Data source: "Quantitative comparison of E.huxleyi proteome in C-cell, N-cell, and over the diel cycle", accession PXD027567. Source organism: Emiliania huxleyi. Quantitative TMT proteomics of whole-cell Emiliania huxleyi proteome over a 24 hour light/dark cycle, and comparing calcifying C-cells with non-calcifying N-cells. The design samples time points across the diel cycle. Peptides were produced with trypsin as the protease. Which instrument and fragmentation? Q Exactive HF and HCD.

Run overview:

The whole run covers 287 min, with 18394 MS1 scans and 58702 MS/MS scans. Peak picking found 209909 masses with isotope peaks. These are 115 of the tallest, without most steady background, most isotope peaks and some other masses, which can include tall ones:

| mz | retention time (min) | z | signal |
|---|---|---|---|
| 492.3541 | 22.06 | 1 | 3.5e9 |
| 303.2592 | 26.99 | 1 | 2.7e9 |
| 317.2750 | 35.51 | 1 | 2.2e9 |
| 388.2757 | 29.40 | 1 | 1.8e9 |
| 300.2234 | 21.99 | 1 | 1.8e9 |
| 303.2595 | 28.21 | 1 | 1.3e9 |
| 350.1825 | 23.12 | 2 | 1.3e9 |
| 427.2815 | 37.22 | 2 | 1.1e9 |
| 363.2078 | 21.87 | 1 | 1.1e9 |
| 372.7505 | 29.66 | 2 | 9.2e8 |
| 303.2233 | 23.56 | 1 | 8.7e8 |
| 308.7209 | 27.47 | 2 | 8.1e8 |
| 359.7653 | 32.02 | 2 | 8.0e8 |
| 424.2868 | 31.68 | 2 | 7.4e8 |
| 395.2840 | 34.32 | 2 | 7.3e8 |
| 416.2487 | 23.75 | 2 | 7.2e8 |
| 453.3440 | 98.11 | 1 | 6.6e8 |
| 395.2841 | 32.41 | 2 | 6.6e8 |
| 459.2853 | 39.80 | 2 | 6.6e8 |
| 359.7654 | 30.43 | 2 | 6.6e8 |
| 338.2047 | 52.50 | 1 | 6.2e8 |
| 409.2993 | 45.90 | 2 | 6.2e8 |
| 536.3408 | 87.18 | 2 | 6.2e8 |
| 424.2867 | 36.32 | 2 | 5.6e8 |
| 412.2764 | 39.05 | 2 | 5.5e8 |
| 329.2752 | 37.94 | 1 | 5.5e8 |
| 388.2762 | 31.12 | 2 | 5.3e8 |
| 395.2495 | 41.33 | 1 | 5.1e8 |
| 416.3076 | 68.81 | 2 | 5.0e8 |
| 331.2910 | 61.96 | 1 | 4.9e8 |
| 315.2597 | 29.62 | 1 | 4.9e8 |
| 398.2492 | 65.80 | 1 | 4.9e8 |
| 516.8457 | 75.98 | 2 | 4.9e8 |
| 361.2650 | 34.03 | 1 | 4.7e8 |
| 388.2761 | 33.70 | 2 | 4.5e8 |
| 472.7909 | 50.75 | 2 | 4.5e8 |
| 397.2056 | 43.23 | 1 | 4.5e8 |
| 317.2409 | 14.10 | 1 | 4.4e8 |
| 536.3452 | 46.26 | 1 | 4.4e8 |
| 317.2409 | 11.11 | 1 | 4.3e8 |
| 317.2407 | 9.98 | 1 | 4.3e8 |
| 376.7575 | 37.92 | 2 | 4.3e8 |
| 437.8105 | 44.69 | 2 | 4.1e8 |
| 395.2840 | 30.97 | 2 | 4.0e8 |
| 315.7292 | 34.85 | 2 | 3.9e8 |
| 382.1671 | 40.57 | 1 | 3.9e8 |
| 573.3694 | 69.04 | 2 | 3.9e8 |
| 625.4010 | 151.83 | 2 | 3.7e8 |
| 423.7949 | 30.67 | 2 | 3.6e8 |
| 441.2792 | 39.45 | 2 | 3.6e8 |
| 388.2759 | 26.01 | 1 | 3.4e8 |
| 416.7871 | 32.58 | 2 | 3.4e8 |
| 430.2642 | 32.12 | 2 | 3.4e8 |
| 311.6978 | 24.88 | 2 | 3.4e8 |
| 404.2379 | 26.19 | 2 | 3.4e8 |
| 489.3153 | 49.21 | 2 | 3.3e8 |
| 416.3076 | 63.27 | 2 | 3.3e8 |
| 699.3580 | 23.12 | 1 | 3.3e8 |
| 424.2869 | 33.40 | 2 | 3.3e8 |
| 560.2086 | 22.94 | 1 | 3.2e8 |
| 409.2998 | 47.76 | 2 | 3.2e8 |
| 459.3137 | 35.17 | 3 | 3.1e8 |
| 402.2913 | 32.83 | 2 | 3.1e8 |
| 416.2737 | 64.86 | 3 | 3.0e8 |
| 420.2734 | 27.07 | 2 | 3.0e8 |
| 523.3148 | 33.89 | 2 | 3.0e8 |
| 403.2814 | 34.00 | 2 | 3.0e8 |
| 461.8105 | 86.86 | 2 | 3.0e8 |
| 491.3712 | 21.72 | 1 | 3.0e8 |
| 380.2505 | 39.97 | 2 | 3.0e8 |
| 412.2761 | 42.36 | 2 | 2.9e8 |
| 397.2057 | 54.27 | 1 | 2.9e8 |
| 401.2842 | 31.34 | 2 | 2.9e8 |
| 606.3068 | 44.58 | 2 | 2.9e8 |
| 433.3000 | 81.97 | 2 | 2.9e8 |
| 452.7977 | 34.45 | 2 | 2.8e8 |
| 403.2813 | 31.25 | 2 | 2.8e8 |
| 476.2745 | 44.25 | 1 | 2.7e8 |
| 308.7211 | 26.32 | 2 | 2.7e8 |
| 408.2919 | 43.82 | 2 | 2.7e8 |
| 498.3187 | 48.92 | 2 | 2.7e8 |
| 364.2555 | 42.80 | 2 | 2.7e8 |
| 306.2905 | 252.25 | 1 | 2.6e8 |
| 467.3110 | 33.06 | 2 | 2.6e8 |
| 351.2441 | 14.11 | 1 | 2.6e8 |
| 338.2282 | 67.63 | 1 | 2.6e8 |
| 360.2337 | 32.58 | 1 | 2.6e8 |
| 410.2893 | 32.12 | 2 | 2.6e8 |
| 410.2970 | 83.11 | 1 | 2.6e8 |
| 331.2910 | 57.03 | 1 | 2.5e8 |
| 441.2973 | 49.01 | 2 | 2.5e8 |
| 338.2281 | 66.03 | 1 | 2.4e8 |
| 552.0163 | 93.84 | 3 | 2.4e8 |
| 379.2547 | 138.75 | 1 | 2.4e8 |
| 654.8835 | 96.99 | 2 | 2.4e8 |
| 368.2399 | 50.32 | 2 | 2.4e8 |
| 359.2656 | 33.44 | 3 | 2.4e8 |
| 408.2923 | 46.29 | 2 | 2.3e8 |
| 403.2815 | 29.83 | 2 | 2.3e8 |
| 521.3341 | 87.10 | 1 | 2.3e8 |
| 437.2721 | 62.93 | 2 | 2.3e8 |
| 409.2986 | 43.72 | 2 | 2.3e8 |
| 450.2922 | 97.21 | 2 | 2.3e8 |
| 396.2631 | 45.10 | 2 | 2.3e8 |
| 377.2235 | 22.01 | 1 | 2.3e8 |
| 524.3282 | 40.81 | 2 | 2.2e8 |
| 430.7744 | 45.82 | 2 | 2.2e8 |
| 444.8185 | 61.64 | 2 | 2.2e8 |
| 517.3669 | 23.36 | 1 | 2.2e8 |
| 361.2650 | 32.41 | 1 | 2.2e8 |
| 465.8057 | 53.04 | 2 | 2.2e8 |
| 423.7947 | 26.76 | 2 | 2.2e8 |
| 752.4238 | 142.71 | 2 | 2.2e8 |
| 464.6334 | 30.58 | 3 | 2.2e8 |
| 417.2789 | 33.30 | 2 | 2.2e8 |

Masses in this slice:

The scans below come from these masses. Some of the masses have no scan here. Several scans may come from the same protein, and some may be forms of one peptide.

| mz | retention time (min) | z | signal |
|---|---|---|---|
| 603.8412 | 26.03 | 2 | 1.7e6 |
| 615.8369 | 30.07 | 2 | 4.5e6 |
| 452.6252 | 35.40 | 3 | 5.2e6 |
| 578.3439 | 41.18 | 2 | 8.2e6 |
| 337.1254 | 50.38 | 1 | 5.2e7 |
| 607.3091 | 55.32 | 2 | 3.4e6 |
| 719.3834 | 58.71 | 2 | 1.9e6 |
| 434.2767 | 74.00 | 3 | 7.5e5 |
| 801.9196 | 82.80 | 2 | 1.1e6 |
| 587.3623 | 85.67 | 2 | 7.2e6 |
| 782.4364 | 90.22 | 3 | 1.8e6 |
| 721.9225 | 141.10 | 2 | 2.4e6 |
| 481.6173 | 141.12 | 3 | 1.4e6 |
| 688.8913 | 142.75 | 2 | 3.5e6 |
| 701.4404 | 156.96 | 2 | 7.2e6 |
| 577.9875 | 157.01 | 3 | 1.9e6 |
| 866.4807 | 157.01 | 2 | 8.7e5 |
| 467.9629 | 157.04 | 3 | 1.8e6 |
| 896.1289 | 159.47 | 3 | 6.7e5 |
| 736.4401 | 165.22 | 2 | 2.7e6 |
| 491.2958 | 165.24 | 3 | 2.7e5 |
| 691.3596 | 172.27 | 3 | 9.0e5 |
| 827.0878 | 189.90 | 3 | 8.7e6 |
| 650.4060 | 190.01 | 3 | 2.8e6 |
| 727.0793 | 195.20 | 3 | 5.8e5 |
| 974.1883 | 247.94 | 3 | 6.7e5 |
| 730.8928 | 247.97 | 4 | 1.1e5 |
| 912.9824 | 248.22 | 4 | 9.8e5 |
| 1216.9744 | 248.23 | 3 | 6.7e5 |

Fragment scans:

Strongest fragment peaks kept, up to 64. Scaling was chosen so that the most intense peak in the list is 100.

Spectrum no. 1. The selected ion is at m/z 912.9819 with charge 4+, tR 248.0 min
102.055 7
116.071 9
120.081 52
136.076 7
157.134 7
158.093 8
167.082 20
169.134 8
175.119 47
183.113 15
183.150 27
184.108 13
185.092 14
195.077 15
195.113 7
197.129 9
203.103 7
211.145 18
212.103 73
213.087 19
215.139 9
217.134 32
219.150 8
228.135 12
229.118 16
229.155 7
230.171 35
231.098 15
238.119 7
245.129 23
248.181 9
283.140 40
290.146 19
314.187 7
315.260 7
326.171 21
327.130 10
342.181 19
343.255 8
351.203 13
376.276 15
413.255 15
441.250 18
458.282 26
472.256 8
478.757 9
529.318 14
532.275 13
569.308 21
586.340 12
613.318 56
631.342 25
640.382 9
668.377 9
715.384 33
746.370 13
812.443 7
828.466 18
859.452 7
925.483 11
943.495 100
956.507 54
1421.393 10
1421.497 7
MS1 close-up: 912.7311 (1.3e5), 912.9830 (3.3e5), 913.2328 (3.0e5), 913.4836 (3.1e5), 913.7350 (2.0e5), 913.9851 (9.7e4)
Peptide call: [TMT6plex]-IDAGEIDPNALETEVIDPPFVQVPLDVLEDR picked at isotope +1 (very high, 99%)
Annotated peaks:
m/z 102.06: E immonium
m/z 120.08: F immonium
m/z 158.09: y1-NH3
m/z 175.12: y1
m/z 230.17: whole tag
m/z 283.14: int PNA
m/z 290.15: y2
m/z 315.26: a1
m/z 326.17: int IDP
m/z 327.13: int DPN
m/z 342.18: int PPF
m/z 343.26: b1
m/z 441.25: int PPFV
m/z 458.28: b2
m/z 472.26: int PFVQ
m/z 478.76: y8^2
m/z 529.32: b3
m/z 532.28: y4
m/z 569.31: int PPFVQ
m/z 586.34: b4
m/z 631.34: y5
m/z 668.38: int PPFVQV
m/z 715.38: b5
m/z 746.37: y6
m/z 812.44: y14^2
m/z 828.47: b6
m/z 859.45: y7
m/z 925.48: b7-H2O
m/z 943.50: b7
m/z 956.51: y8

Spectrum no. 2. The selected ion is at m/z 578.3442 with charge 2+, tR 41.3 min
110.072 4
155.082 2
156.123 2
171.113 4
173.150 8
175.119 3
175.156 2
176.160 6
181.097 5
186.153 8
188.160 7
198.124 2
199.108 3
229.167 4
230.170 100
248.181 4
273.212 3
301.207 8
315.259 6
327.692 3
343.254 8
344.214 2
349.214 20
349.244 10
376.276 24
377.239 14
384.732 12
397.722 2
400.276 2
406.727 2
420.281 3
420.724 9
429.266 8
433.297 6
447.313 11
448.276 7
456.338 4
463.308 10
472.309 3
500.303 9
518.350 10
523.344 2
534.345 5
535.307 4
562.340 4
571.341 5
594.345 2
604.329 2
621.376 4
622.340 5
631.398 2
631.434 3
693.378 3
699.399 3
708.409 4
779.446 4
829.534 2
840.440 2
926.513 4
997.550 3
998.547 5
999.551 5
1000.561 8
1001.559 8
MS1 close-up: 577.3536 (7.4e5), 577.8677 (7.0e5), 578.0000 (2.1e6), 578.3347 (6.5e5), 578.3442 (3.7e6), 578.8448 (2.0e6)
Peptide call: [TMT6plex]-FASSASK[TMT6plex] (very high, 99%)
Annotated peaks:
m/z 230.17: whole tag
m/z 349.24: a1
m/z 376.28: y1
m/z 377.24: b1
m/z 420.28: a2
m/z 448.28: b2
m/z 463.31: y2
m/z 534.35: y3
m/z 535.31: b3
m/z 594.35: a4
m/z 604.33: b4-H2O
m/z 621.38: y4
m/z 622.34: b4
m/z 693.38: b5
m/z 708.41: y5
m/z 779.45: y6

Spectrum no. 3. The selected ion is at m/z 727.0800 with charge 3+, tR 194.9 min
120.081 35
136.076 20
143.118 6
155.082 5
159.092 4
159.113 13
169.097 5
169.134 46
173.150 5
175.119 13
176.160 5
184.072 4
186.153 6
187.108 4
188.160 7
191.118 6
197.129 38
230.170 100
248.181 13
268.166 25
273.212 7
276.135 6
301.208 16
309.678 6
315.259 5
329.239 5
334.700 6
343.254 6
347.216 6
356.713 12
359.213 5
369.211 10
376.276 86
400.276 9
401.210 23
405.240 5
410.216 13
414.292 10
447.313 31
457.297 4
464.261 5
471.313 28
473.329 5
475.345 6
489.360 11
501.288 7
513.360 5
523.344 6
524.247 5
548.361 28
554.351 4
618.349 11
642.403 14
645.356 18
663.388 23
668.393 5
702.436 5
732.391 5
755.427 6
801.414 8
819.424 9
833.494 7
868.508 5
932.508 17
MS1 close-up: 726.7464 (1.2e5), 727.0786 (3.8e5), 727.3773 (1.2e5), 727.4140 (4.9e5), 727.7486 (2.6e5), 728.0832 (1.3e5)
Peptide call: [TMT6plex]-ALGM[Oxidation]NSLPVAFGIDTAK[TMT6plex] (very high, 99%)
Annotated peaks:
m/z 120.08: F immonium
m/z 230.17: whole tag
m/z 268.17: int PVA
m/z 273.21: a1
m/z 276.14: int AFG
m/z 301.21: b1
m/z 376.28: y1
m/z 414.29: b2
m/z 447.31: y2
m/z 471.31: b3
m/z 548.36: y3
m/z 554.35: b4-CH4SO
m/z 618.35: b4
m/z 663.39: y4
m/z 668.39: b5-CH4SO
m/z 732.39: b5
m/z 755.43: b6-CH4SO
m/z 801.41: b6-H2O
m/z 819.42: b6
m/z 833.49: y6
m/z 868.51: b7-CH4SO
m/z 932.51: b7

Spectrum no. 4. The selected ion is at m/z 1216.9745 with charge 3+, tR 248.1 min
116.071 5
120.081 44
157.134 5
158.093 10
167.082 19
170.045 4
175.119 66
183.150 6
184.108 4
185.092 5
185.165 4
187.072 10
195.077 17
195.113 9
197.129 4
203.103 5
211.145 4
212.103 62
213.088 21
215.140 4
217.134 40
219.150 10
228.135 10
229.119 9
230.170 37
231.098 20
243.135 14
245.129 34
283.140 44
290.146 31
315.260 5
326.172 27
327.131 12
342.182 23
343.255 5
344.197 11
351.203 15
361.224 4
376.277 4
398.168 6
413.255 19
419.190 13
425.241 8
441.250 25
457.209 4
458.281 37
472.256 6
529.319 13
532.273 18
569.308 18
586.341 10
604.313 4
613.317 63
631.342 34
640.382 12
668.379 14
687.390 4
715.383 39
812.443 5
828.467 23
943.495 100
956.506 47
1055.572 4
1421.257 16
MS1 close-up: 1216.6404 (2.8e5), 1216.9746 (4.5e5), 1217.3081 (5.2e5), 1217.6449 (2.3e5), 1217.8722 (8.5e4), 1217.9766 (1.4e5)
Peptide call: [TMT6plex]-IDAGEIDPNALETEVIDPPFVQVPLDVLEDR picked at isotope +1 (very high, 99%)
Annotated peaks:
m/z 120.08: F immonium
m/z 158.09: y1-NH3
m/z 175.12: y1
m/z 183.15: int PL-CO
m/z 184.11: int PN-CO
m/z 185.09: int DP-CO
m/z 187.07: int DA
m/z 195.11: int PP
m/z 197.13: int VP
m/z 203.10: int ET-CO
m/z 211.15: int PL
m/z 212.10: int PN
m/z 213.09: int DP
m/z 215.14: int EI-CO
m/z 217.13: int PF-CO
m/z 228.14: int VQ
m/z 229.12: int ID
m/z 230.17: whole tag
m/z 231.10: int ET
m/z 243.14: int EI
m/z 245.13: int PF
m/z 283.14: int PNA
m/z 290.15: y2
m/z 315.26: a1
m/z 326.17: int IDP
m/z 327.13: int DPN
m/z 342.18: int PPF
m/z 343.26: b1
m/z 344.20: int PFV
m/z 398.17: int DPNA
m/z 419.19: y3
m/z 425.24: int VIDP
m/z 441.25: int PPFV
m/z 457.21: int DPPF
m/z 458.28: b2
m/z 472.26: int PFVQ
m/z 529.32: b3
m/z 532.27: y4
m/z 569.31: int PPFVQ
m/z 586.34: b4
m/z 631.34: y5
m/z 668.38: int PPFVQV
m/z 687.39: a5
m/z 715.38: b5
m/z 812.44: y14^2
m/z 828.47: b6
m/z 943.50: b7
m/z 956.51: y8
m/z 1055.57: y9

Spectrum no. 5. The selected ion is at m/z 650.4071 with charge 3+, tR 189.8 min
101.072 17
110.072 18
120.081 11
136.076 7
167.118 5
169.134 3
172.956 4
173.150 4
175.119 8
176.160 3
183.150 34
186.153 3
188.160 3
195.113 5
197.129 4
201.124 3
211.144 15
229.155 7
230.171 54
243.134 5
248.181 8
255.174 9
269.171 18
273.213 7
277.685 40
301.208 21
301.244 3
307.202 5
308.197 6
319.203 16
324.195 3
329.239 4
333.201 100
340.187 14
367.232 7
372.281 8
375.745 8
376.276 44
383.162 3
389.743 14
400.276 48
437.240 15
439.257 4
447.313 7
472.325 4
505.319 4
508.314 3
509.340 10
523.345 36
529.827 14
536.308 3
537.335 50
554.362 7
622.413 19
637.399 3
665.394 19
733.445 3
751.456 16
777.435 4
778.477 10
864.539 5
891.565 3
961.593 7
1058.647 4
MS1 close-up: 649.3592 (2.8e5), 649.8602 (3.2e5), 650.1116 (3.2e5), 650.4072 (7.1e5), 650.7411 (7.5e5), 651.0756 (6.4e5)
Peptide call: [TMT6plex]-AVHQLLPPIEVFK[TMT6plex] (very high, 99%)
Annotated peaks:
m/z 101.07: Q immonium
m/z 110.07: H immonium
m/z 120.08: F immonium
m/z 167.12: int PP-CO
m/z 183.15: int LP-CO
m/z 195.11: int PP
m/z 211.14: int LP
m/z 230.17: whole tag
m/z 243.13: int IE
m/z 269.17: b3^2
m/z 273.21: a1
m/z 301.21: b1
m/z 308.20: int LPP
m/z 324.20: b4-H2O^2
m/z 333.20: b4^2
m/z 340.19: int PIE
m/z 372.28: a2
m/z 376.28: y1
m/z 389.74: b5^2
m/z 400.28: b2
m/z 437.24: int PPIE
m/z 439.26: int PIEV
m/z 509.34: a3
m/z 523.35: y2
m/z 529.83: y7^2
m/z 536.31: int PPIEV
m/z 537.34: b3
m/z 622.41: y3
m/z 637.40: a4
m/z 665.39: b4
m/z 733.45: y4-H2O
m/z 751.46: y4
m/z 778.48: b5
m/z 864.54: y5
m/z 891.57: b6
m/z 961.59: y6
m/z 1058.65: y7

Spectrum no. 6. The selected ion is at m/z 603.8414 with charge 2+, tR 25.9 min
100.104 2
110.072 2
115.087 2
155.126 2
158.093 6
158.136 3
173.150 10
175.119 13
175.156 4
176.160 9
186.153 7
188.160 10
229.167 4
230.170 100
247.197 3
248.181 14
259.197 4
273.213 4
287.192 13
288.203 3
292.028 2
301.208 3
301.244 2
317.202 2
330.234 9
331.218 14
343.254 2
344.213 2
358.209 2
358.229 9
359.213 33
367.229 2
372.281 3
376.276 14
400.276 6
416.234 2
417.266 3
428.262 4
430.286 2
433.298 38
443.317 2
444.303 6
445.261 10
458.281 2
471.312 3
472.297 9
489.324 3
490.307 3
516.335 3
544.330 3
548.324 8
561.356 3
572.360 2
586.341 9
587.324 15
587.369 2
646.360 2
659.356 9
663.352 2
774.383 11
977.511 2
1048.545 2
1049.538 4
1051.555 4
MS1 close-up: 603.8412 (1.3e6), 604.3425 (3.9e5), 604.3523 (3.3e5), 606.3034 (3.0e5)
Peptide call: [TMT6plex]-GASVDDGK[TMT6plex] (very high, 99%)
Annotated peaks:
m/z 230.17: whole tag
m/z 259.20: a1
m/z 287.19: b1
m/z 330.23: a2
m/z 358.23: b2
m/z 376.28: y1
m/z 417.27: a3
m/z 433.30: y2
m/z 445.26: b3
m/z 516.34: a4
m/z 544.33: b4
m/z 548.32: y3
m/z 659.36: b5
m/z 663.35: y4
m/z 774.38: b6

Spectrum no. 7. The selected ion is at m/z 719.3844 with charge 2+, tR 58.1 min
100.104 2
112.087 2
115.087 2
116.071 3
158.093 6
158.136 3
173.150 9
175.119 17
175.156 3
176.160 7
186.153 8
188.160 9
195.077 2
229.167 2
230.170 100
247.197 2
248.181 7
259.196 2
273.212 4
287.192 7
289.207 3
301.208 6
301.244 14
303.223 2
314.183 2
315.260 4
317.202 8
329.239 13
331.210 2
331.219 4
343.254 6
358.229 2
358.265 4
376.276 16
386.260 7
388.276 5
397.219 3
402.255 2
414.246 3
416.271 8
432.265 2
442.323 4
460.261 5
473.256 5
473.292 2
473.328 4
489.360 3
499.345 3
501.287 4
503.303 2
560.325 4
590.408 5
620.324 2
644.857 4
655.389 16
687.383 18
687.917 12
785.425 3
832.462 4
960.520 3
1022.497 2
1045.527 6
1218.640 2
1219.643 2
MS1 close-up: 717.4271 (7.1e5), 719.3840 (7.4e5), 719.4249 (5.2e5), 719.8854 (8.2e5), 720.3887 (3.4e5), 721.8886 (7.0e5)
Peptide call: [TMT6plex]-VSSTDLQM[Oxidation]GVR (moderate, 80%)
Annotated peaks:
m/z 112.09: R-NH3 immonium
m/z 158.09: y1-NH3
m/z 175.12: y1
m/z 230.17: whole tag
m/z 301.24: a1
m/z 314.18: y3-NH3
m/z 329.24: b1
m/z 331.21: y3
m/z 388.28: a2
m/z 414.25: y4-CH4SO
m/z 416.27: b2
m/z 503.30: b3
m/z 655.39: y6-CH4SO
m/z 687.38: precursor-CH4SO^2
m/z 832.46: b6
m/z 960.52: b7
m/z 1022.50: y9
m/z 1045.53: y10-CH4SO

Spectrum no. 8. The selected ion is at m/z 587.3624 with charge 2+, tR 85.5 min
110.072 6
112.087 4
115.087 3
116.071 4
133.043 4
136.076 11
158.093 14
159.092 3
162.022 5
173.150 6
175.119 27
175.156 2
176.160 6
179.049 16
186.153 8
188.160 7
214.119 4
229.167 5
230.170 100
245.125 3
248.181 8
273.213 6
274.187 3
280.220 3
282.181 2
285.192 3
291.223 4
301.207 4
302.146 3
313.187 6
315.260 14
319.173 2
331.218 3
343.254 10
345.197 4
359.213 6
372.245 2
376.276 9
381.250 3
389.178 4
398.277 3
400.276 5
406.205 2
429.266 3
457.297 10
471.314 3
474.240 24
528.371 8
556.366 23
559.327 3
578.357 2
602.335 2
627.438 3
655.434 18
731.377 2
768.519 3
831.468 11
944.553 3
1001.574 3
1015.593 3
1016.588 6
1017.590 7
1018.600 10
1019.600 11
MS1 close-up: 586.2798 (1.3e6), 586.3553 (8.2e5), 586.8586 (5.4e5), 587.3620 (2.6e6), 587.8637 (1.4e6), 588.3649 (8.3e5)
Peptide call: [TMT6plex]-IGGVVISGSR (very high, 99%)
Annotated peaks:
m/z 112.09: R-NH3 immonium
m/z 158.09: y1-NH3
m/z 175.12: y1
m/z 214.12: int GGV
m/z 230.17: whole tag
m/z 245.13: y2-NH3
m/z 302.15: y3-NH3
m/z 313.19: int GGVV
m/z 315.26: a1
m/z 319.17: y3
m/z 343.25: b1
m/z 359.21: y7^2
m/z 389.18: y4-NH3
m/z 400.28: b2
m/z 406.21: y4
m/z 457.30: b3
m/z 528.37: a4
m/z 556.37: b4
m/z 578.36: precursor-H2O^2
m/z 627.44: a5
m/z 655.43: b5
m/z 768.52: b6
m/z 831.47: y9

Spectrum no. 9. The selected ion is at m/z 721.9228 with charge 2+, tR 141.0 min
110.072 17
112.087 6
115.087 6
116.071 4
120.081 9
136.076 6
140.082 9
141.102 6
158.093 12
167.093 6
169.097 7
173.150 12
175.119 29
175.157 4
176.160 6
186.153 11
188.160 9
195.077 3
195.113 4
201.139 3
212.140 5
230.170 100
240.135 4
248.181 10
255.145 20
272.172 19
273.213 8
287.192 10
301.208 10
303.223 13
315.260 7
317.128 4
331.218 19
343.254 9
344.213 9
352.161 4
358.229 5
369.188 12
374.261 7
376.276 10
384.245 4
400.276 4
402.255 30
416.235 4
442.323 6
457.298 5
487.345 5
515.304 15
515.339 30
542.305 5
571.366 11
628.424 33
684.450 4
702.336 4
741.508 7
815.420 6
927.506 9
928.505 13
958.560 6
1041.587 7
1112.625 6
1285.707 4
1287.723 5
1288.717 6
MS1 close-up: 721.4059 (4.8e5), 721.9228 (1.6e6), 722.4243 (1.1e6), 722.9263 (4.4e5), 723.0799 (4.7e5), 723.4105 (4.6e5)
Peptide call: [TMT6plex]-TALLLC[Carbamidomethyl]GVNPR (very high, 99%)
Annotated peaks:
m/z 112.09: R-NH3 immonium
m/z 158.09: y1-NH3
m/z 175.12: y1
m/z 230.17: whole tag
m/z 255.15: y2-NH3
m/z 272.17: y2
m/z 303.22: a1
m/z 317.13: int C[Carbamidomethyl]GV
m/z 331.22: b1
m/z 369.19: y3-NH3
m/z 374.26: a2
m/z 384.25: b2-H2O
m/z 402.26: b2
m/z 487.35: a3
m/z 515.34: b3
m/z 542.31: y5
m/z 628.42: b4
m/z 702.34: y6
m/z 741.51: b5
m/z 815.42: y7
m/z 928.51: y8
m/z 958.56: b7
m/z 1041.59: y9
m/z 1112.63: y10

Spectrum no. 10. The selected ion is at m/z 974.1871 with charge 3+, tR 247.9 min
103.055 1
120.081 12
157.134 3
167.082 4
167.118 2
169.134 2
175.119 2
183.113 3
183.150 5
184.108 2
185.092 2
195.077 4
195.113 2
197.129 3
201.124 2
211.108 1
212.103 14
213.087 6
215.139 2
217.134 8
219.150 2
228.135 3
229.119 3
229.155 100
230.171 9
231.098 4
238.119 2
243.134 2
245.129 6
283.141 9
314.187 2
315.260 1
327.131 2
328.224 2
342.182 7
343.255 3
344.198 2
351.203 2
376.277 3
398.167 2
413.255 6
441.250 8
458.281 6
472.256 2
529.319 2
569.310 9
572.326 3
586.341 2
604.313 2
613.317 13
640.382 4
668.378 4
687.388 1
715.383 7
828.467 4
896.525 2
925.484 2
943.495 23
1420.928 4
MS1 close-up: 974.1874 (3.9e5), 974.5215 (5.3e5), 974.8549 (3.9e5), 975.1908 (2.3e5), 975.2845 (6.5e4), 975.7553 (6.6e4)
Peptide call: [TMT6plex]-IDAGEIDPNALETEVIDPPFVQVPL (high, 90%)
Annotated peaks:
m/z 120.08: F immonium
m/z 167.12: int PP-CO
m/z 169.13: int VP-CO
m/z 184.11: int PN-CO
m/z 185.09: int DP-CO
m/z 195.11: int PP
m/z 197.13: int VP
m/z 201.12: int ID-CO
m/z 212.10: int PN
m/z 213.09: int DP
m/z 215.14: int EI-CO
m/z 217.13: int PF-CO
m/z 228.14: int VQ
m/z 229.12: int ID
m/z 229.16: y2
m/z 230.17: whole tag
m/z 231.10: int ET
m/z 243.13: int EI
m/z 245.13: int PF
m/z 283.14: int PNA
m/z 315.26: a1
m/z 327.13: int DPN
m/z 328.22: y3
m/z 342.18: int PPF
m/z 343.26: b1
m/z 344.20: int PFV
m/z 398.17: int DPNA
m/z 441.25: int PPFV
m/z 458.28: b2
m/z 472.26: int PFVQ
m/z 529.32: b3
m/z 569.31: int PPFVQ
m/z 586.34: b4
m/z 668.38: int PPFVQV
m/z 687.39: a5
m/z 715.38: b5
m/z 828.47: b6
m/z 896.53: y8
m/z 925.48: b7-H2O
m/z 943.50: b7

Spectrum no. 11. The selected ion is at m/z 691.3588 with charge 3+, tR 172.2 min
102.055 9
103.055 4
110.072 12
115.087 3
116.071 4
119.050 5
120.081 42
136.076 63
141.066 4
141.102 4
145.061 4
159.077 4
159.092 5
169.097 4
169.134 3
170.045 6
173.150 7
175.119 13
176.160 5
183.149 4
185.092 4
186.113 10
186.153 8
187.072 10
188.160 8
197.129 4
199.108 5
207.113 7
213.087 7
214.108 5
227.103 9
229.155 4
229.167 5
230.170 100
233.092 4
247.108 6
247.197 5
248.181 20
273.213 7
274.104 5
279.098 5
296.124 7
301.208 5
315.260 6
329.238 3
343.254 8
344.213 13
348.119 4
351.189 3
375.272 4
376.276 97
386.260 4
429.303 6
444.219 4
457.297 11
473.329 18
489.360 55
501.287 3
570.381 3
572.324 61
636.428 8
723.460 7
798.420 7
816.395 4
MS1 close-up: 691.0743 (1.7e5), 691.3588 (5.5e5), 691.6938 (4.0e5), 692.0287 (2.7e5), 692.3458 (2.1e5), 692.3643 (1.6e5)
Peptide call: [TMT6plex]-NIDPESGEYDSFLK[TMT6plex] (very high, 99%)
Annotated peaks:
m/z 102.06: E immonium
m/z 120.08: F immonium
m/z 136.08: Y immonium
m/z 145.06: int SG
m/z 159.08: int GE-CO
m/z 185.09: int DP-CO
m/z 187.07: int GE
m/z 199.11: int PE-CO
m/z 213.09: int DP
m/z 227.10: int PE
m/z 230.17: whole tag
m/z 274.10: int ESG
m/z 279.10: int YD
m/z 344.21: b1
m/z 376.28: y1
m/z 429.30: a2
m/z 457.30: b2
m/z 489.36: y2
m/z 572.32: b3
m/z 636.43: y3
m/z 723.46: y4
m/z 798.42: b5

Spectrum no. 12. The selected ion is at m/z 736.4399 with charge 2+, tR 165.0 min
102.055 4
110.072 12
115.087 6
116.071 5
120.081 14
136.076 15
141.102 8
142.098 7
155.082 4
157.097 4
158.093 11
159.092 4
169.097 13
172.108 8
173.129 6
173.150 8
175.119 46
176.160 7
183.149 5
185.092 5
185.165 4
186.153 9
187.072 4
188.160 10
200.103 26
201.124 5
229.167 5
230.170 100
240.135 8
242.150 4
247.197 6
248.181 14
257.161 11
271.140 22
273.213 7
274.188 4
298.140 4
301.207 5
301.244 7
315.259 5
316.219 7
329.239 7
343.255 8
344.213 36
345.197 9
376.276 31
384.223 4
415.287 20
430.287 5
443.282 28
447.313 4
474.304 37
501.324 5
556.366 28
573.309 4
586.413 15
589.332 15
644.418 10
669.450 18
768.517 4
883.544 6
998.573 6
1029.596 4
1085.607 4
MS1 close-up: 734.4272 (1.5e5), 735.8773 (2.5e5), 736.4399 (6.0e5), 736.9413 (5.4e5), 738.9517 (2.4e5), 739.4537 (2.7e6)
Peptide call: [TMT6plex]-NVLLVDDSIVR (very high, 99%)
Annotated peaks:
m/z 158.09: y1-NH3
m/z 175.12: y1
m/z 230.17: whole tag
m/z 257.16: y2-NH3
m/z 274.19: y2
m/z 316.22: a1
m/z 344.21: b1
m/z 415.29: a2
m/z 443.28: b2
m/z 474.30: y4
m/z 556.37: b3
m/z 589.33: y5
m/z 669.45: b4
m/z 768.52: b5
m/z 883.54: b6
m/z 998.57: b7
m/z 1029.60: y9
m/z 1085.61: b8

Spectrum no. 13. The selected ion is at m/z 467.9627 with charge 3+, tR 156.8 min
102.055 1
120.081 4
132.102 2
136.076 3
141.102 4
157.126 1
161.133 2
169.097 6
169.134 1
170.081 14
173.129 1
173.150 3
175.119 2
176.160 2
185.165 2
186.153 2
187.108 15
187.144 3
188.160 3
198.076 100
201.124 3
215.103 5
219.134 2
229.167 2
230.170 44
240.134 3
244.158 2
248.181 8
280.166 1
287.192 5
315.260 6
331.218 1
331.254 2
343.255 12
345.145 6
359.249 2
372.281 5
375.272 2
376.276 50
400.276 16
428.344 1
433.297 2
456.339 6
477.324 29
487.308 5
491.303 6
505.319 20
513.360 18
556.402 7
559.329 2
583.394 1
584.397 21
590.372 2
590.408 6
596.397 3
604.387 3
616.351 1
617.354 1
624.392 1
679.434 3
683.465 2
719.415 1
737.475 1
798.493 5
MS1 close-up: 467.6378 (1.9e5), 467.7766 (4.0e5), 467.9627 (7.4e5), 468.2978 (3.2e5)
Peptide call: [TMT6plex]-LLGAVDVEK[TMT6plex] (very high, 99%)
Annotated peaks:
m/z 102.06: E immonium
m/z 230.17: whole tag
m/z 244.16: y2-H2O^2
m/z 315.26: a1
m/z 343.26: b1
m/z 359.25: y1-NH3
m/z 376.28: y1
m/z 428.34: a2
m/z 456.34: b2
m/z 487.31: y2-H2O
m/z 505.32: y2
m/z 513.36: b3
m/z 556.40: a4
m/z 584.40: b4
m/z 604.39: y3
m/z 683.47: b5
m/z 719.42: y4
m/z 798.49: b6

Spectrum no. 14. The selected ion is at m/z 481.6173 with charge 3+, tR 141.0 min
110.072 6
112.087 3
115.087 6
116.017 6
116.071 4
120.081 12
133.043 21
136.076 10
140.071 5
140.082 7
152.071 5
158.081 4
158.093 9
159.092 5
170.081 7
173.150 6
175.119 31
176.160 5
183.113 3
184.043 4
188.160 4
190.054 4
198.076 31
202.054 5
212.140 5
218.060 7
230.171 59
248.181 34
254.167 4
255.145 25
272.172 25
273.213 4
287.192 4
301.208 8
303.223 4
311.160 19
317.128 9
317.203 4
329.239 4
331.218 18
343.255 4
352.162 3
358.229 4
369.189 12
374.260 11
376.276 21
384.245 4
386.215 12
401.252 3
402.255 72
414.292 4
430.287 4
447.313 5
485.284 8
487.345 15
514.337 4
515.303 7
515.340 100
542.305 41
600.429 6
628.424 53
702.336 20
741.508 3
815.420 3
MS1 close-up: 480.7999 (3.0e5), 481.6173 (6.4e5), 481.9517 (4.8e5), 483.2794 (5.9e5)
Same neutral mass as scan 9, at another charge and at about the same time. Recurring here: that scan's b3, b4, b5, y1, y2, y5, y6 and y7.
Peptide call: [TMT6plex]-TALLLC[Carbamidomethyl]GVNPR (very high, 99%)
Annotated peaks:
m/z 112.09: R-NH3 immonium
m/z 133.04: C(cam) immonium
m/z 158.09: y1-NH3
m/z 175.12: y1
m/z 218.06: int C[Carbamidomethyl]G
m/z 230.17: whole tag
m/z 255.15: y2-NH3
m/z 272.17: y2
m/z 303.22: a1
m/z 317.13: int C[Carbamidomethyl]GV
m/z 331.22: b1
m/z 369.19: y3-NH3
m/z 374.26: a2
m/z 384.25: b2-H2O
m/z 386.22: y3
m/z 402.26: b2
m/z 485.28: y4
m/z 487.35: a3
m/z 515.34: b3
m/z 542.31: y5
m/z 600.43: a4
m/z 628.42: b4
m/z 702.34: y6
m/z 741.51: b5
m/z 815.42: y7

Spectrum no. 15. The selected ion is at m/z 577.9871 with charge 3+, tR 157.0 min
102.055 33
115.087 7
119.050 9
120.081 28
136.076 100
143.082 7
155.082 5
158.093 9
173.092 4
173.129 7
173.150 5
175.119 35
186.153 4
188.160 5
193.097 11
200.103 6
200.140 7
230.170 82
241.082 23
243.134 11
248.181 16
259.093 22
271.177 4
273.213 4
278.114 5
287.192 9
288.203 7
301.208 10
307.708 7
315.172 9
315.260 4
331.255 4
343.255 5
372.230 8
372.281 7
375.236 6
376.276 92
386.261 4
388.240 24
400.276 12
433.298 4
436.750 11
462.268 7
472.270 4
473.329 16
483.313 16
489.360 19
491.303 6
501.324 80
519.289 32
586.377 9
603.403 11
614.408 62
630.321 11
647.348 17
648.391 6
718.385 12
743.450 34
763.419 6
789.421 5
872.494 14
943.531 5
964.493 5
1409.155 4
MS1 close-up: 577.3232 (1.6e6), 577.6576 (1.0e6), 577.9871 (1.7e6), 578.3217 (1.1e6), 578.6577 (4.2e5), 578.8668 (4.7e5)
Peptide call: [TMT6plex]-ASILEEAAAQGSSIR (very high, 99%)
Annotated peaks:
m/z 102.06: E immonium
m/z 158.09: y1-NH3
m/z 175.12: y1
m/z 230.17: whole tag
m/z 271.18: y2-NH3
m/z 273.21: a1
m/z 288.20: y2
m/z 301.21: b1
m/z 315.17: y6-H2O^2
m/z 375.24: y3
m/z 388.24: b2
m/z 462.27: y4
m/z 473.33: a3
m/z 483.31: b3-H2O
m/z 501.32: b3
m/z 519.29: y5
m/z 614.41: b4
m/z 630.32: y6-NH3
m/z 647.35: y6
m/z 718.39: y7
m/z 743.45: b5
m/z 789.42: y8
m/z 872.49: b6
m/z 943.53: b7

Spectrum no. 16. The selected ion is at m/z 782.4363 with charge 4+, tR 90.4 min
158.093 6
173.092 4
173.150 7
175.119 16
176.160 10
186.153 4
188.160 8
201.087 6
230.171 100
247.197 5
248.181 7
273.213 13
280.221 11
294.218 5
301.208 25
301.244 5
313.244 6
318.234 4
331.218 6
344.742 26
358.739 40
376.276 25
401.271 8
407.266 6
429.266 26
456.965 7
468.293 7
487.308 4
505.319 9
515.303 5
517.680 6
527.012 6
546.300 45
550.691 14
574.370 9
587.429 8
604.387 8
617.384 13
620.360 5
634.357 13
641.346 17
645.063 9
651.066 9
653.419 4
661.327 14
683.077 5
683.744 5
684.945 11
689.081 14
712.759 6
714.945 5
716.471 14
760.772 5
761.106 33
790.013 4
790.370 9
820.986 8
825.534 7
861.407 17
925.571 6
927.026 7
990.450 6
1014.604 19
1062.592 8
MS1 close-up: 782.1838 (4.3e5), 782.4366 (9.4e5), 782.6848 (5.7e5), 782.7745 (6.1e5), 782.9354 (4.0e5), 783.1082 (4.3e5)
Peptide call: [TMT6plex]-K[TMT6plex]EPPTK[TMT6plex]PIAAETNAEAEDGSGGLR picked at isotope +1 (very high, 99%)
Annotated peaks:
m/z 158.09: y1-NH3
m/z 175.12: y1
m/z 230.17: whole tag
m/z 294.22: b1^2
m/z 358.74: b2^2
m/z 407.27: b3^2
m/z 456.97: b6^3
m/z 527.01: b8^3
m/z 546.30: y6
m/z 550.69: b9^3
m/z 574.37: b10^3
m/z 587.43: b1
m/z 617.38: b11^3
m/z 651.07: b12^3
m/z 653.42: int PPTK[TMT6plex]
m/z 661.33: y7
m/z 684.95: b6^2
m/z 689.08: b13^3
m/z 712.76: b14^3
m/z 716.47: b2
m/z 790.01: b8^2
m/z 790.37: y8
m/z 825.53: b9^2
m/z 861.41: y9
m/z 925.57: b11^2
m/z 990.45: y10

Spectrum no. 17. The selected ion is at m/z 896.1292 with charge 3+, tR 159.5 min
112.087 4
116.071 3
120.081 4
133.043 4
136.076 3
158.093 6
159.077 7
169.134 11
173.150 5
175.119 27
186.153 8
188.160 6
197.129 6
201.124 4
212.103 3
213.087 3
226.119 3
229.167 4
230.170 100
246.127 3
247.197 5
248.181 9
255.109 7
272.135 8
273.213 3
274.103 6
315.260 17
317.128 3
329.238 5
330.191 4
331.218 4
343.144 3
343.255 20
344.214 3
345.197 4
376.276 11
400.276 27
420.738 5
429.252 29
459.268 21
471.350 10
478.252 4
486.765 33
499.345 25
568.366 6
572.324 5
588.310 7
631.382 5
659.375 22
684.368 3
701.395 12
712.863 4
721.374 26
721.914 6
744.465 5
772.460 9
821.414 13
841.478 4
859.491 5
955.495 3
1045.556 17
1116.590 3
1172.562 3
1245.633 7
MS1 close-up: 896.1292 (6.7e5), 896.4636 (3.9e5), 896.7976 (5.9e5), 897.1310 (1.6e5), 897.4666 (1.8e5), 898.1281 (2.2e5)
Peptide call: [TMT6plex]-IGVC[Carbamidomethyl]LSADAEPVTGDDRLEAVNR (very high, 99%)
Annotated peaks:
m/z 112.09: R-NH3 immonium
m/z 133.04: C(cam) immonium
m/z 158.09: y1-NH3
m/z 159.08: int SA
m/z 169.13: int PV-CO
m/z 175.12: y1
m/z 197.13: int PV
m/z 201.12: int LS
m/z 230.17: whole tag
m/z 272.14: y2-NH3
m/z 274.10: int SAD
m/z 315.26: a1
m/z 317.13: int GVC[Carbamidomethyl]
m/z 343.26: b1
m/z 400.28: b2
m/z 420.74: y7-NH3^2
m/z 429.25: y7^2
m/z 459.27: y4
m/z 471.35: a3
m/z 478.25: y8-NH3^2
m/z 486.77: y8^2
m/z 499.35: b3
m/z 588.31: y5
m/z 631.38: a4
m/z 659.38: b4
m/z 684.37: y6-NH3
m/z 701.40: y6
m/z 712.86: y13-NH3^2
m/z 721.37: y13^2
m/z 744.47: a5
m/z 772.46: b5
m/z 821.41: y15^2
m/z 841.48: b6-H2O
m/z 859.49: b6
m/z 955.50: y8-NH3
m/z 1045.56: b8
m/z 1116.59: b9
m/z 1172.56: y22^2
m/z 1245.63: b10

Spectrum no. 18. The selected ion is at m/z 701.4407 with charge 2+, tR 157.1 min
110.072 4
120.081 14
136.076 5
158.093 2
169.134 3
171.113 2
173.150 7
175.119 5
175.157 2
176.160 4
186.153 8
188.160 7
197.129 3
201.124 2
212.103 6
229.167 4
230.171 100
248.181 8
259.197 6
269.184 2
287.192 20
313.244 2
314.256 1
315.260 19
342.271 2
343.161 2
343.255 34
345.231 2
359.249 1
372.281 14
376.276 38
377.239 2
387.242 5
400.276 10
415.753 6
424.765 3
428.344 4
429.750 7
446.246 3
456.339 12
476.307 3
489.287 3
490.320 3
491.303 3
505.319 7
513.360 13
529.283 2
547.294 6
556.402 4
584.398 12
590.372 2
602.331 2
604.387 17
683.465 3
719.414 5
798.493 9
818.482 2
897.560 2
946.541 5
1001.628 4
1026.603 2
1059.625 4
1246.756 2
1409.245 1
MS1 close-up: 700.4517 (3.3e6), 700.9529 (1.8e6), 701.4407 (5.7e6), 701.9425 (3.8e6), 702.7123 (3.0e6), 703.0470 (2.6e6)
Same neutral mass as scan 13, in a different charge state and at about the same time. The peaks in common include scan 13's b3, b4, b5, b6, y1, y2, y3 and y4.
Peptide call: [TMT6plex]-LLGAVDVEK[TMT6plex] (very high, 99%)
Annotated peaks:
m/z 230.17: whole tag
m/z 315.26: a1
m/z 343.16: int GAVD
m/z 343.26: b1
m/z 359.25: y1-NH3
m/z 376.28: y1
m/z 428.34: a2
m/z 456.34: b2
m/z 505.32: y2
m/z 513.36: b3
m/z 556.40: a4
m/z 584.40: b4
m/z 604.39: y3
m/z 683.47: b5
m/z 719.41: y4
m/z 798.49: b6
m/z 818.48: y5
m/z 897.56: b7
m/z 946.54: y7
m/z 1026.60: b8
m/z 1059.63: y8

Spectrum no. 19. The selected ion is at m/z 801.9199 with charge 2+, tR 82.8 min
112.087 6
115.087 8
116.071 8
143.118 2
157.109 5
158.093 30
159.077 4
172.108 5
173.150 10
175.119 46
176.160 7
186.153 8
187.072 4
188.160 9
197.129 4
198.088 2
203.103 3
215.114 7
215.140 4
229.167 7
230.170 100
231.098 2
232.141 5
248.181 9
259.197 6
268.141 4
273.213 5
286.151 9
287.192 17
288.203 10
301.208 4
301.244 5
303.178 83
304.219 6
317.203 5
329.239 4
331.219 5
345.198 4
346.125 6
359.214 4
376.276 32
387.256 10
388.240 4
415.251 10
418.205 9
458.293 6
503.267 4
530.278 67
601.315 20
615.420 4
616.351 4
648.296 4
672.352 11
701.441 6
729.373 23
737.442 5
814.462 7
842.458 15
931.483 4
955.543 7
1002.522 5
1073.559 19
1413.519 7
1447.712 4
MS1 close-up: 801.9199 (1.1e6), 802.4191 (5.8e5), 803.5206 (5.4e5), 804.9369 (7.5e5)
Peptide call: [TMT6plex]-GQDAAGIITEDAGR (very high, 99%)
Annotated peaks:
m/z 112.09: R-NH3 immonium
m/z 157.11: y1-H2O
m/z 158.09: y1-NH3
m/z 159.08: int DA-CO
m/z 175.12: y1
m/z 187.07: int DA
m/z 197.13: int IT-H2O
m/z 203.10: int TE-CO
m/z 215.11: y2-NH3
m/z 215.14: int IT
m/z 230.17: whole tag
m/z 231.10: int TE
m/z 232.14: y2
m/z 259.20: a1
m/z 286.15: y3-NH3
m/z 287.19: b1
m/z 303.18: y3
m/z 346.13: int TED
m/z 387.26: a2
m/z 415.25: b2
m/z 418.21: y4
m/z 530.28: b3
m/z 601.32: b4
m/z 648.30: y6
m/z 672.35: b5
m/z 729.37: b6
m/z 814.46: a7
m/z 842.46: b7
m/z 931.48: y9
m/z 955.54: b8
m/z 1002.52: y10
m/z 1073.56: y11

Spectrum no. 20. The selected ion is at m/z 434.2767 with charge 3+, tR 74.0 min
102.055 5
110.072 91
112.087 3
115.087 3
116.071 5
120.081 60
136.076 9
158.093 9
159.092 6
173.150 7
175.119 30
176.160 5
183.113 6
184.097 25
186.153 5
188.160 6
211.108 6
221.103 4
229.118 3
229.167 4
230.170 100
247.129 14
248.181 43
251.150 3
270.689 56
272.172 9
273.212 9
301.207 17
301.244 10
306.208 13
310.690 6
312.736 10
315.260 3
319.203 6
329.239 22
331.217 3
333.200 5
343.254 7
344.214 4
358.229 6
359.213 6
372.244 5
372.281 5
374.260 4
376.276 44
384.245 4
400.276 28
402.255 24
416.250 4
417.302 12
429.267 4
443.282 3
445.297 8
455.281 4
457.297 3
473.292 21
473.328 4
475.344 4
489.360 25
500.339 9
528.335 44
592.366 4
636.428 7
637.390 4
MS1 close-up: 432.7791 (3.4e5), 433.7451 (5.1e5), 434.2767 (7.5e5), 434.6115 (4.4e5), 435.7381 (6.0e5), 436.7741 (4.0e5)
Peptide call: [TMT6plex]-VAQHFLK[TMT6plex] (high, 85%)
Annotated peaks:
m/z 110.07: H immonium
m/z 120.08: F immonium
m/z 230.17: whole tag
m/z 301.24: a1
m/z 329.24: b1
m/z 333.20: b4^2
m/z 372.28: a2
m/z 376.28: y1
m/z 400.28: b2
m/z 489.36: y2
m/z 500.34: a3
m/z 528.34: b3
m/z 636.43: y3

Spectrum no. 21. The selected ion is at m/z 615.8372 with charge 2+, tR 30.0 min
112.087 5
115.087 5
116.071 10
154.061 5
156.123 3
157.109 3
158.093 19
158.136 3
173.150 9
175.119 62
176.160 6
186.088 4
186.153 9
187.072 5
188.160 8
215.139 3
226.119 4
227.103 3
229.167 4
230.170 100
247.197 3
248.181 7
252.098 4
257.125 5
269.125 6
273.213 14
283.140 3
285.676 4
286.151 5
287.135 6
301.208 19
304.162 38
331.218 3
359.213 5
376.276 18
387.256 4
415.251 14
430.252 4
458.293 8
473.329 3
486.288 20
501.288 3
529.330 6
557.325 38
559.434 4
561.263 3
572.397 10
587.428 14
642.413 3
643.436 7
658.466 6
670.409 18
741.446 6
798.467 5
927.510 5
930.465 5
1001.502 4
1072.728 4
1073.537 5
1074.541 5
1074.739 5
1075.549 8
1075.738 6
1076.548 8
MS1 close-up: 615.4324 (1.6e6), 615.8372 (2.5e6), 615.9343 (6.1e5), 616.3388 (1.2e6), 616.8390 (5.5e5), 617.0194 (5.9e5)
Peptide call: [TMT6plex]-ANAALAGEER (very high, 99%)
Annotated peaks:
m/z 112.09: R-NH3 immonium
m/z 157.11: y1-H2O
m/z 158.09: y1-NH3
m/z 175.12: y1
m/z 186.09: int NA
m/z 187.07: int GE
m/z 230.17: whole tag
m/z 257.13: int NAA
m/z 273.21: a1
m/z 286.15: y2-H2O
m/z 287.14: y2-NH3
m/z 301.21: b1
m/z 304.16: y2
m/z 387.26: a2
m/z 415.25: b2
m/z 458.29: a3
m/z 486.29: b3
m/z 529.33: a4
m/z 557.33: b4
m/z 561.26: y5
m/z 642.41: a5
m/z 670.41: b5
m/z 741.45: b6
m/z 798.47: b7
m/z 927.51: b8
m/z 930.47: y9

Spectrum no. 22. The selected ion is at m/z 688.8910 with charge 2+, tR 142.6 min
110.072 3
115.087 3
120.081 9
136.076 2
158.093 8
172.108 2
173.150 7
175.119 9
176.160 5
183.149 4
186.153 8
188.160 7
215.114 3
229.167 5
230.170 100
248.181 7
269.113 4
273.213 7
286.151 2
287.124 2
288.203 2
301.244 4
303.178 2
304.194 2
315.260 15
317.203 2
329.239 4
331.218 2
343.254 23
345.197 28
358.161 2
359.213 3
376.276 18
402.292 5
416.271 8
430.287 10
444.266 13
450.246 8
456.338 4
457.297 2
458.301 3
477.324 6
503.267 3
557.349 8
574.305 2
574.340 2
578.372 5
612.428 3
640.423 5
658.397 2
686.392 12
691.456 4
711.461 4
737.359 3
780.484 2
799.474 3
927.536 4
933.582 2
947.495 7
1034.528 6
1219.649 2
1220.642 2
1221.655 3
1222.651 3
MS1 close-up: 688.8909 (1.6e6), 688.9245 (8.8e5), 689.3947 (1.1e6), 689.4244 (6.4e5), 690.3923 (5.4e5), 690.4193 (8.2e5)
Peptide call: [TMT6plex]-LSPIASEFAGR (very high, 99%)
Annotated peaks:
m/z 120.08: F immonium
m/z 158.09: y1-NH3
m/z 175.12: y1
m/z 215.11: y2-NH3
m/z 230.17: whole tag
m/z 286.15: y3-NH3
m/z 303.18: y3
m/z 315.26: a1
m/z 343.25: b1
m/z 402.29: a2
m/z 430.29: b2
m/z 450.25: y4
m/z 612.43: a4
m/z 640.42: b4
m/z 711.46: b5
m/z 737.36: y7
m/z 780.48: b6-H2O
m/z 927.54: b7
m/z 947.50: y9
m/z 1034.53: y10

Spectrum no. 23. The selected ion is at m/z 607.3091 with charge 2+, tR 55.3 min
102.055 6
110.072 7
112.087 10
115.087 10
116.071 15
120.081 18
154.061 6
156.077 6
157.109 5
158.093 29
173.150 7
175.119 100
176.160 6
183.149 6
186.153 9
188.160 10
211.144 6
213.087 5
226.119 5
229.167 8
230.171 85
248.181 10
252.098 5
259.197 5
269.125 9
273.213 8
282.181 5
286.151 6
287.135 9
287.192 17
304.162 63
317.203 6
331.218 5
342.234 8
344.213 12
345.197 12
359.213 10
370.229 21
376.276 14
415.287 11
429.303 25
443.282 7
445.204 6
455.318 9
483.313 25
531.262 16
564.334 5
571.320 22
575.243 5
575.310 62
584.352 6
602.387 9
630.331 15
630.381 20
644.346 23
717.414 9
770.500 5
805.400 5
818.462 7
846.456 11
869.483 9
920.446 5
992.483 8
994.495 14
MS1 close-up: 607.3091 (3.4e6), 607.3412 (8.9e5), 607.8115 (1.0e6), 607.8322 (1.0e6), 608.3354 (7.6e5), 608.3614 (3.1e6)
Peptide call: [TMT6plex]-GM[Oxidation]IFSEER (high, 90%)
Annotated peaks:
m/z 102.06: E immonium
m/z 112.09: R-NH3 immonium
m/z 120.08: F immonium
m/z 157.11: y1-H2O
m/z 158.09: y1-NH3
m/z 175.12: y1
m/z 230.17: whole tag
m/z 259.20: a1
m/z 286.15: y2-H2O
m/z 287.14: y2-NH3
m/z 287.19: b1
m/z 304.16: y2
m/z 370.23: b2-CH4SO
m/z 483.31: b3-CH4SO
m/z 575.31: precursor-CH4SO^2
m/z 630.38: b4-CH4SO
m/z 717.41: b5-CH4SO
m/z 846.46: b6-CH4SO

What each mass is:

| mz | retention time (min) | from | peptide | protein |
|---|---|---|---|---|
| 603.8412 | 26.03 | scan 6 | [TMT6plex]-GASVDDGK[TMT6plex] | Chlorophyll synthase (R1E674) |
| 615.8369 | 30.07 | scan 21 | [TMT6plex]-ANAALAGEER | magnesium chelatase (R1BIU3) |
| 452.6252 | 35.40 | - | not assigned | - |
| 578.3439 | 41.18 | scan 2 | [TMT6plex]-FASSASK[TMT6plex] | magnesium chelatase (R1BIU3) |
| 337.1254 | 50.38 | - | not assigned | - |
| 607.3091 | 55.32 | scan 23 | [TMT6plex]-GM[Oxidation]IFSEER | magnesium chelatase (R1BIU3) |
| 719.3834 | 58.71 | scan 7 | [TMT6plex]-VSSTDLQM[Oxidation]GVR (uncertain) | magnesium chelatase (R1BIU3), if the peptide is right |
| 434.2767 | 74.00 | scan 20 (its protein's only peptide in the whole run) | [TMT6plex]-VAQHFLK[TMT6plex] | 3-hydroxyisobutyryl-CoA hydrolase (R1FL63) (rests on one peptide) |
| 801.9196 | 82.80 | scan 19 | [TMT6plex]-GQDAAGIITEDAGR | Amidophosphoribosyltransferase (R1E393) |
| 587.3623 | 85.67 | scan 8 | [TMT6plex]-IGGVVISGSR | magnesium chelatase (R1BIU3) |
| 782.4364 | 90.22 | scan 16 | [TMT6plex]-K[TMT6plex]EPPTK[TMT6plex]PIAAETNAEAEDGSGGLR picked at isotope +1 | Chlorophyll synthase (R1E674) |
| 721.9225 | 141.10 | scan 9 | [TMT6plex]-TALLLC[Carbamidomethyl]GVNPR | magnesium chelatase (R1BIU3) |
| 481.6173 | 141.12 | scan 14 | [TMT6plex]-TALLLC[Carbamidomethyl]GVNPR | magnesium chelatase (R1BIU3) |
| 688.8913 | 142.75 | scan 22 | [TMT6plex]-LSPIASEFAGR | Amidophosphoribosyltransferase (R1E393) |
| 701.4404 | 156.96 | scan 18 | [TMT6plex]-LLGAVDVEK[TMT6plex] | magnesium chelatase (R1BIU3) |
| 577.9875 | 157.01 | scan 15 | [TMT6plex]-ASILEEAAAQGSSIR | Amidophosphoribosyltransferase (R1E393) |
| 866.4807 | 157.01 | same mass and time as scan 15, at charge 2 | [TMT6plex]-ASILEEAAAQGSSIR | Amidophosphoribosyltransferase (R1E393) |
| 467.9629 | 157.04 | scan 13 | [TMT6plex]-LLGAVDVEK[TMT6plex] | magnesium chelatase (R1BIU3) |
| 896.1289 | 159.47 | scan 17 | [TMT6plex]-IGVC[Carbamidomethyl]LSADAEPVTGDDRLEAVNR | magnesium chelatase (R1BIU3) |
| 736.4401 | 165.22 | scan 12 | [TMT6plex]-NVLLVDDSIVR | Amidophosphoribosyltransferase (R1E393) |
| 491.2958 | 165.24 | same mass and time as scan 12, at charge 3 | [TMT6plex]-NVLLVDDSIVR | Amidophosphoribosyltransferase (R1E393) |
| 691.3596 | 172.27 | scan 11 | [TMT6plex]-NIDPESGEYDSFLK[TMT6plex] | magnesium chelatase (R1BIU3) |
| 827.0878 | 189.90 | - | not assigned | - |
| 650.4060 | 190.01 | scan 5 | [TMT6plex]-AVHQLLPPIEVFK[TMT6plex] | magnesium chelatase (R1BIU3) |
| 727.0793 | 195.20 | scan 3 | [TMT6plex]-ALGM[Oxidation]NSLPVAFGIDTAK[TMT6plex] | Chlorophyll synthase (R1E674) |
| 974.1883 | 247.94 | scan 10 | [TMT6plex]-IDAGEIDPNALETEVIDPPFVQVPL | magnesium chelatase (R1BIU3) |
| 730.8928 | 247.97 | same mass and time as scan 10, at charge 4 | [TMT6plex]-IDAGEIDPNALETEVIDPPFVQVPL | magnesium chelatase (R1BIU3) |
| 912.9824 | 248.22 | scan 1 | [TMT6plex]-IDAGEIDPNALETEVIDPPFVQVPLDVLEDR picked at isotope +1 | magnesium chelatase (R1BIU3) |
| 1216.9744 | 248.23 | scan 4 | [TMT6plex]-IDAGEIDPNALETEVIDPPFVQVPLDVLEDR picked at isotope +1 | magnesium chelatase (R1BIU3) |

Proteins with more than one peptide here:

- Scans 1, 2, 4, 5, 8, 9, 10, 11, 13, 14, 17, 18, 21 and 23: 11 peptides of magnesium chelatase (EMIHUDRAFT_420555, R1BIU3). These scans cover residues 92-112, 122-134, 139-152, 155-194, 232-254, 324-333, 423-429 and 436-443 of its 708 residues. Scan 7 may belong here too.
- Scans 3, 6 and 16: 3 peptides of Chlorophyll synthase (EMIHUDRAFT_421924, R1E674). These scans cover residues 2-25, 32-39 and 259-275 of its 354 residues.
- Scans 12, 15, 19 and 22: 4 peptides of Amidophosphoribosyltransferase (EMIHUDRAFT_421791, R1E393). These scans cover residues 30-43, 342-363 and 446-460 of its 517 residues.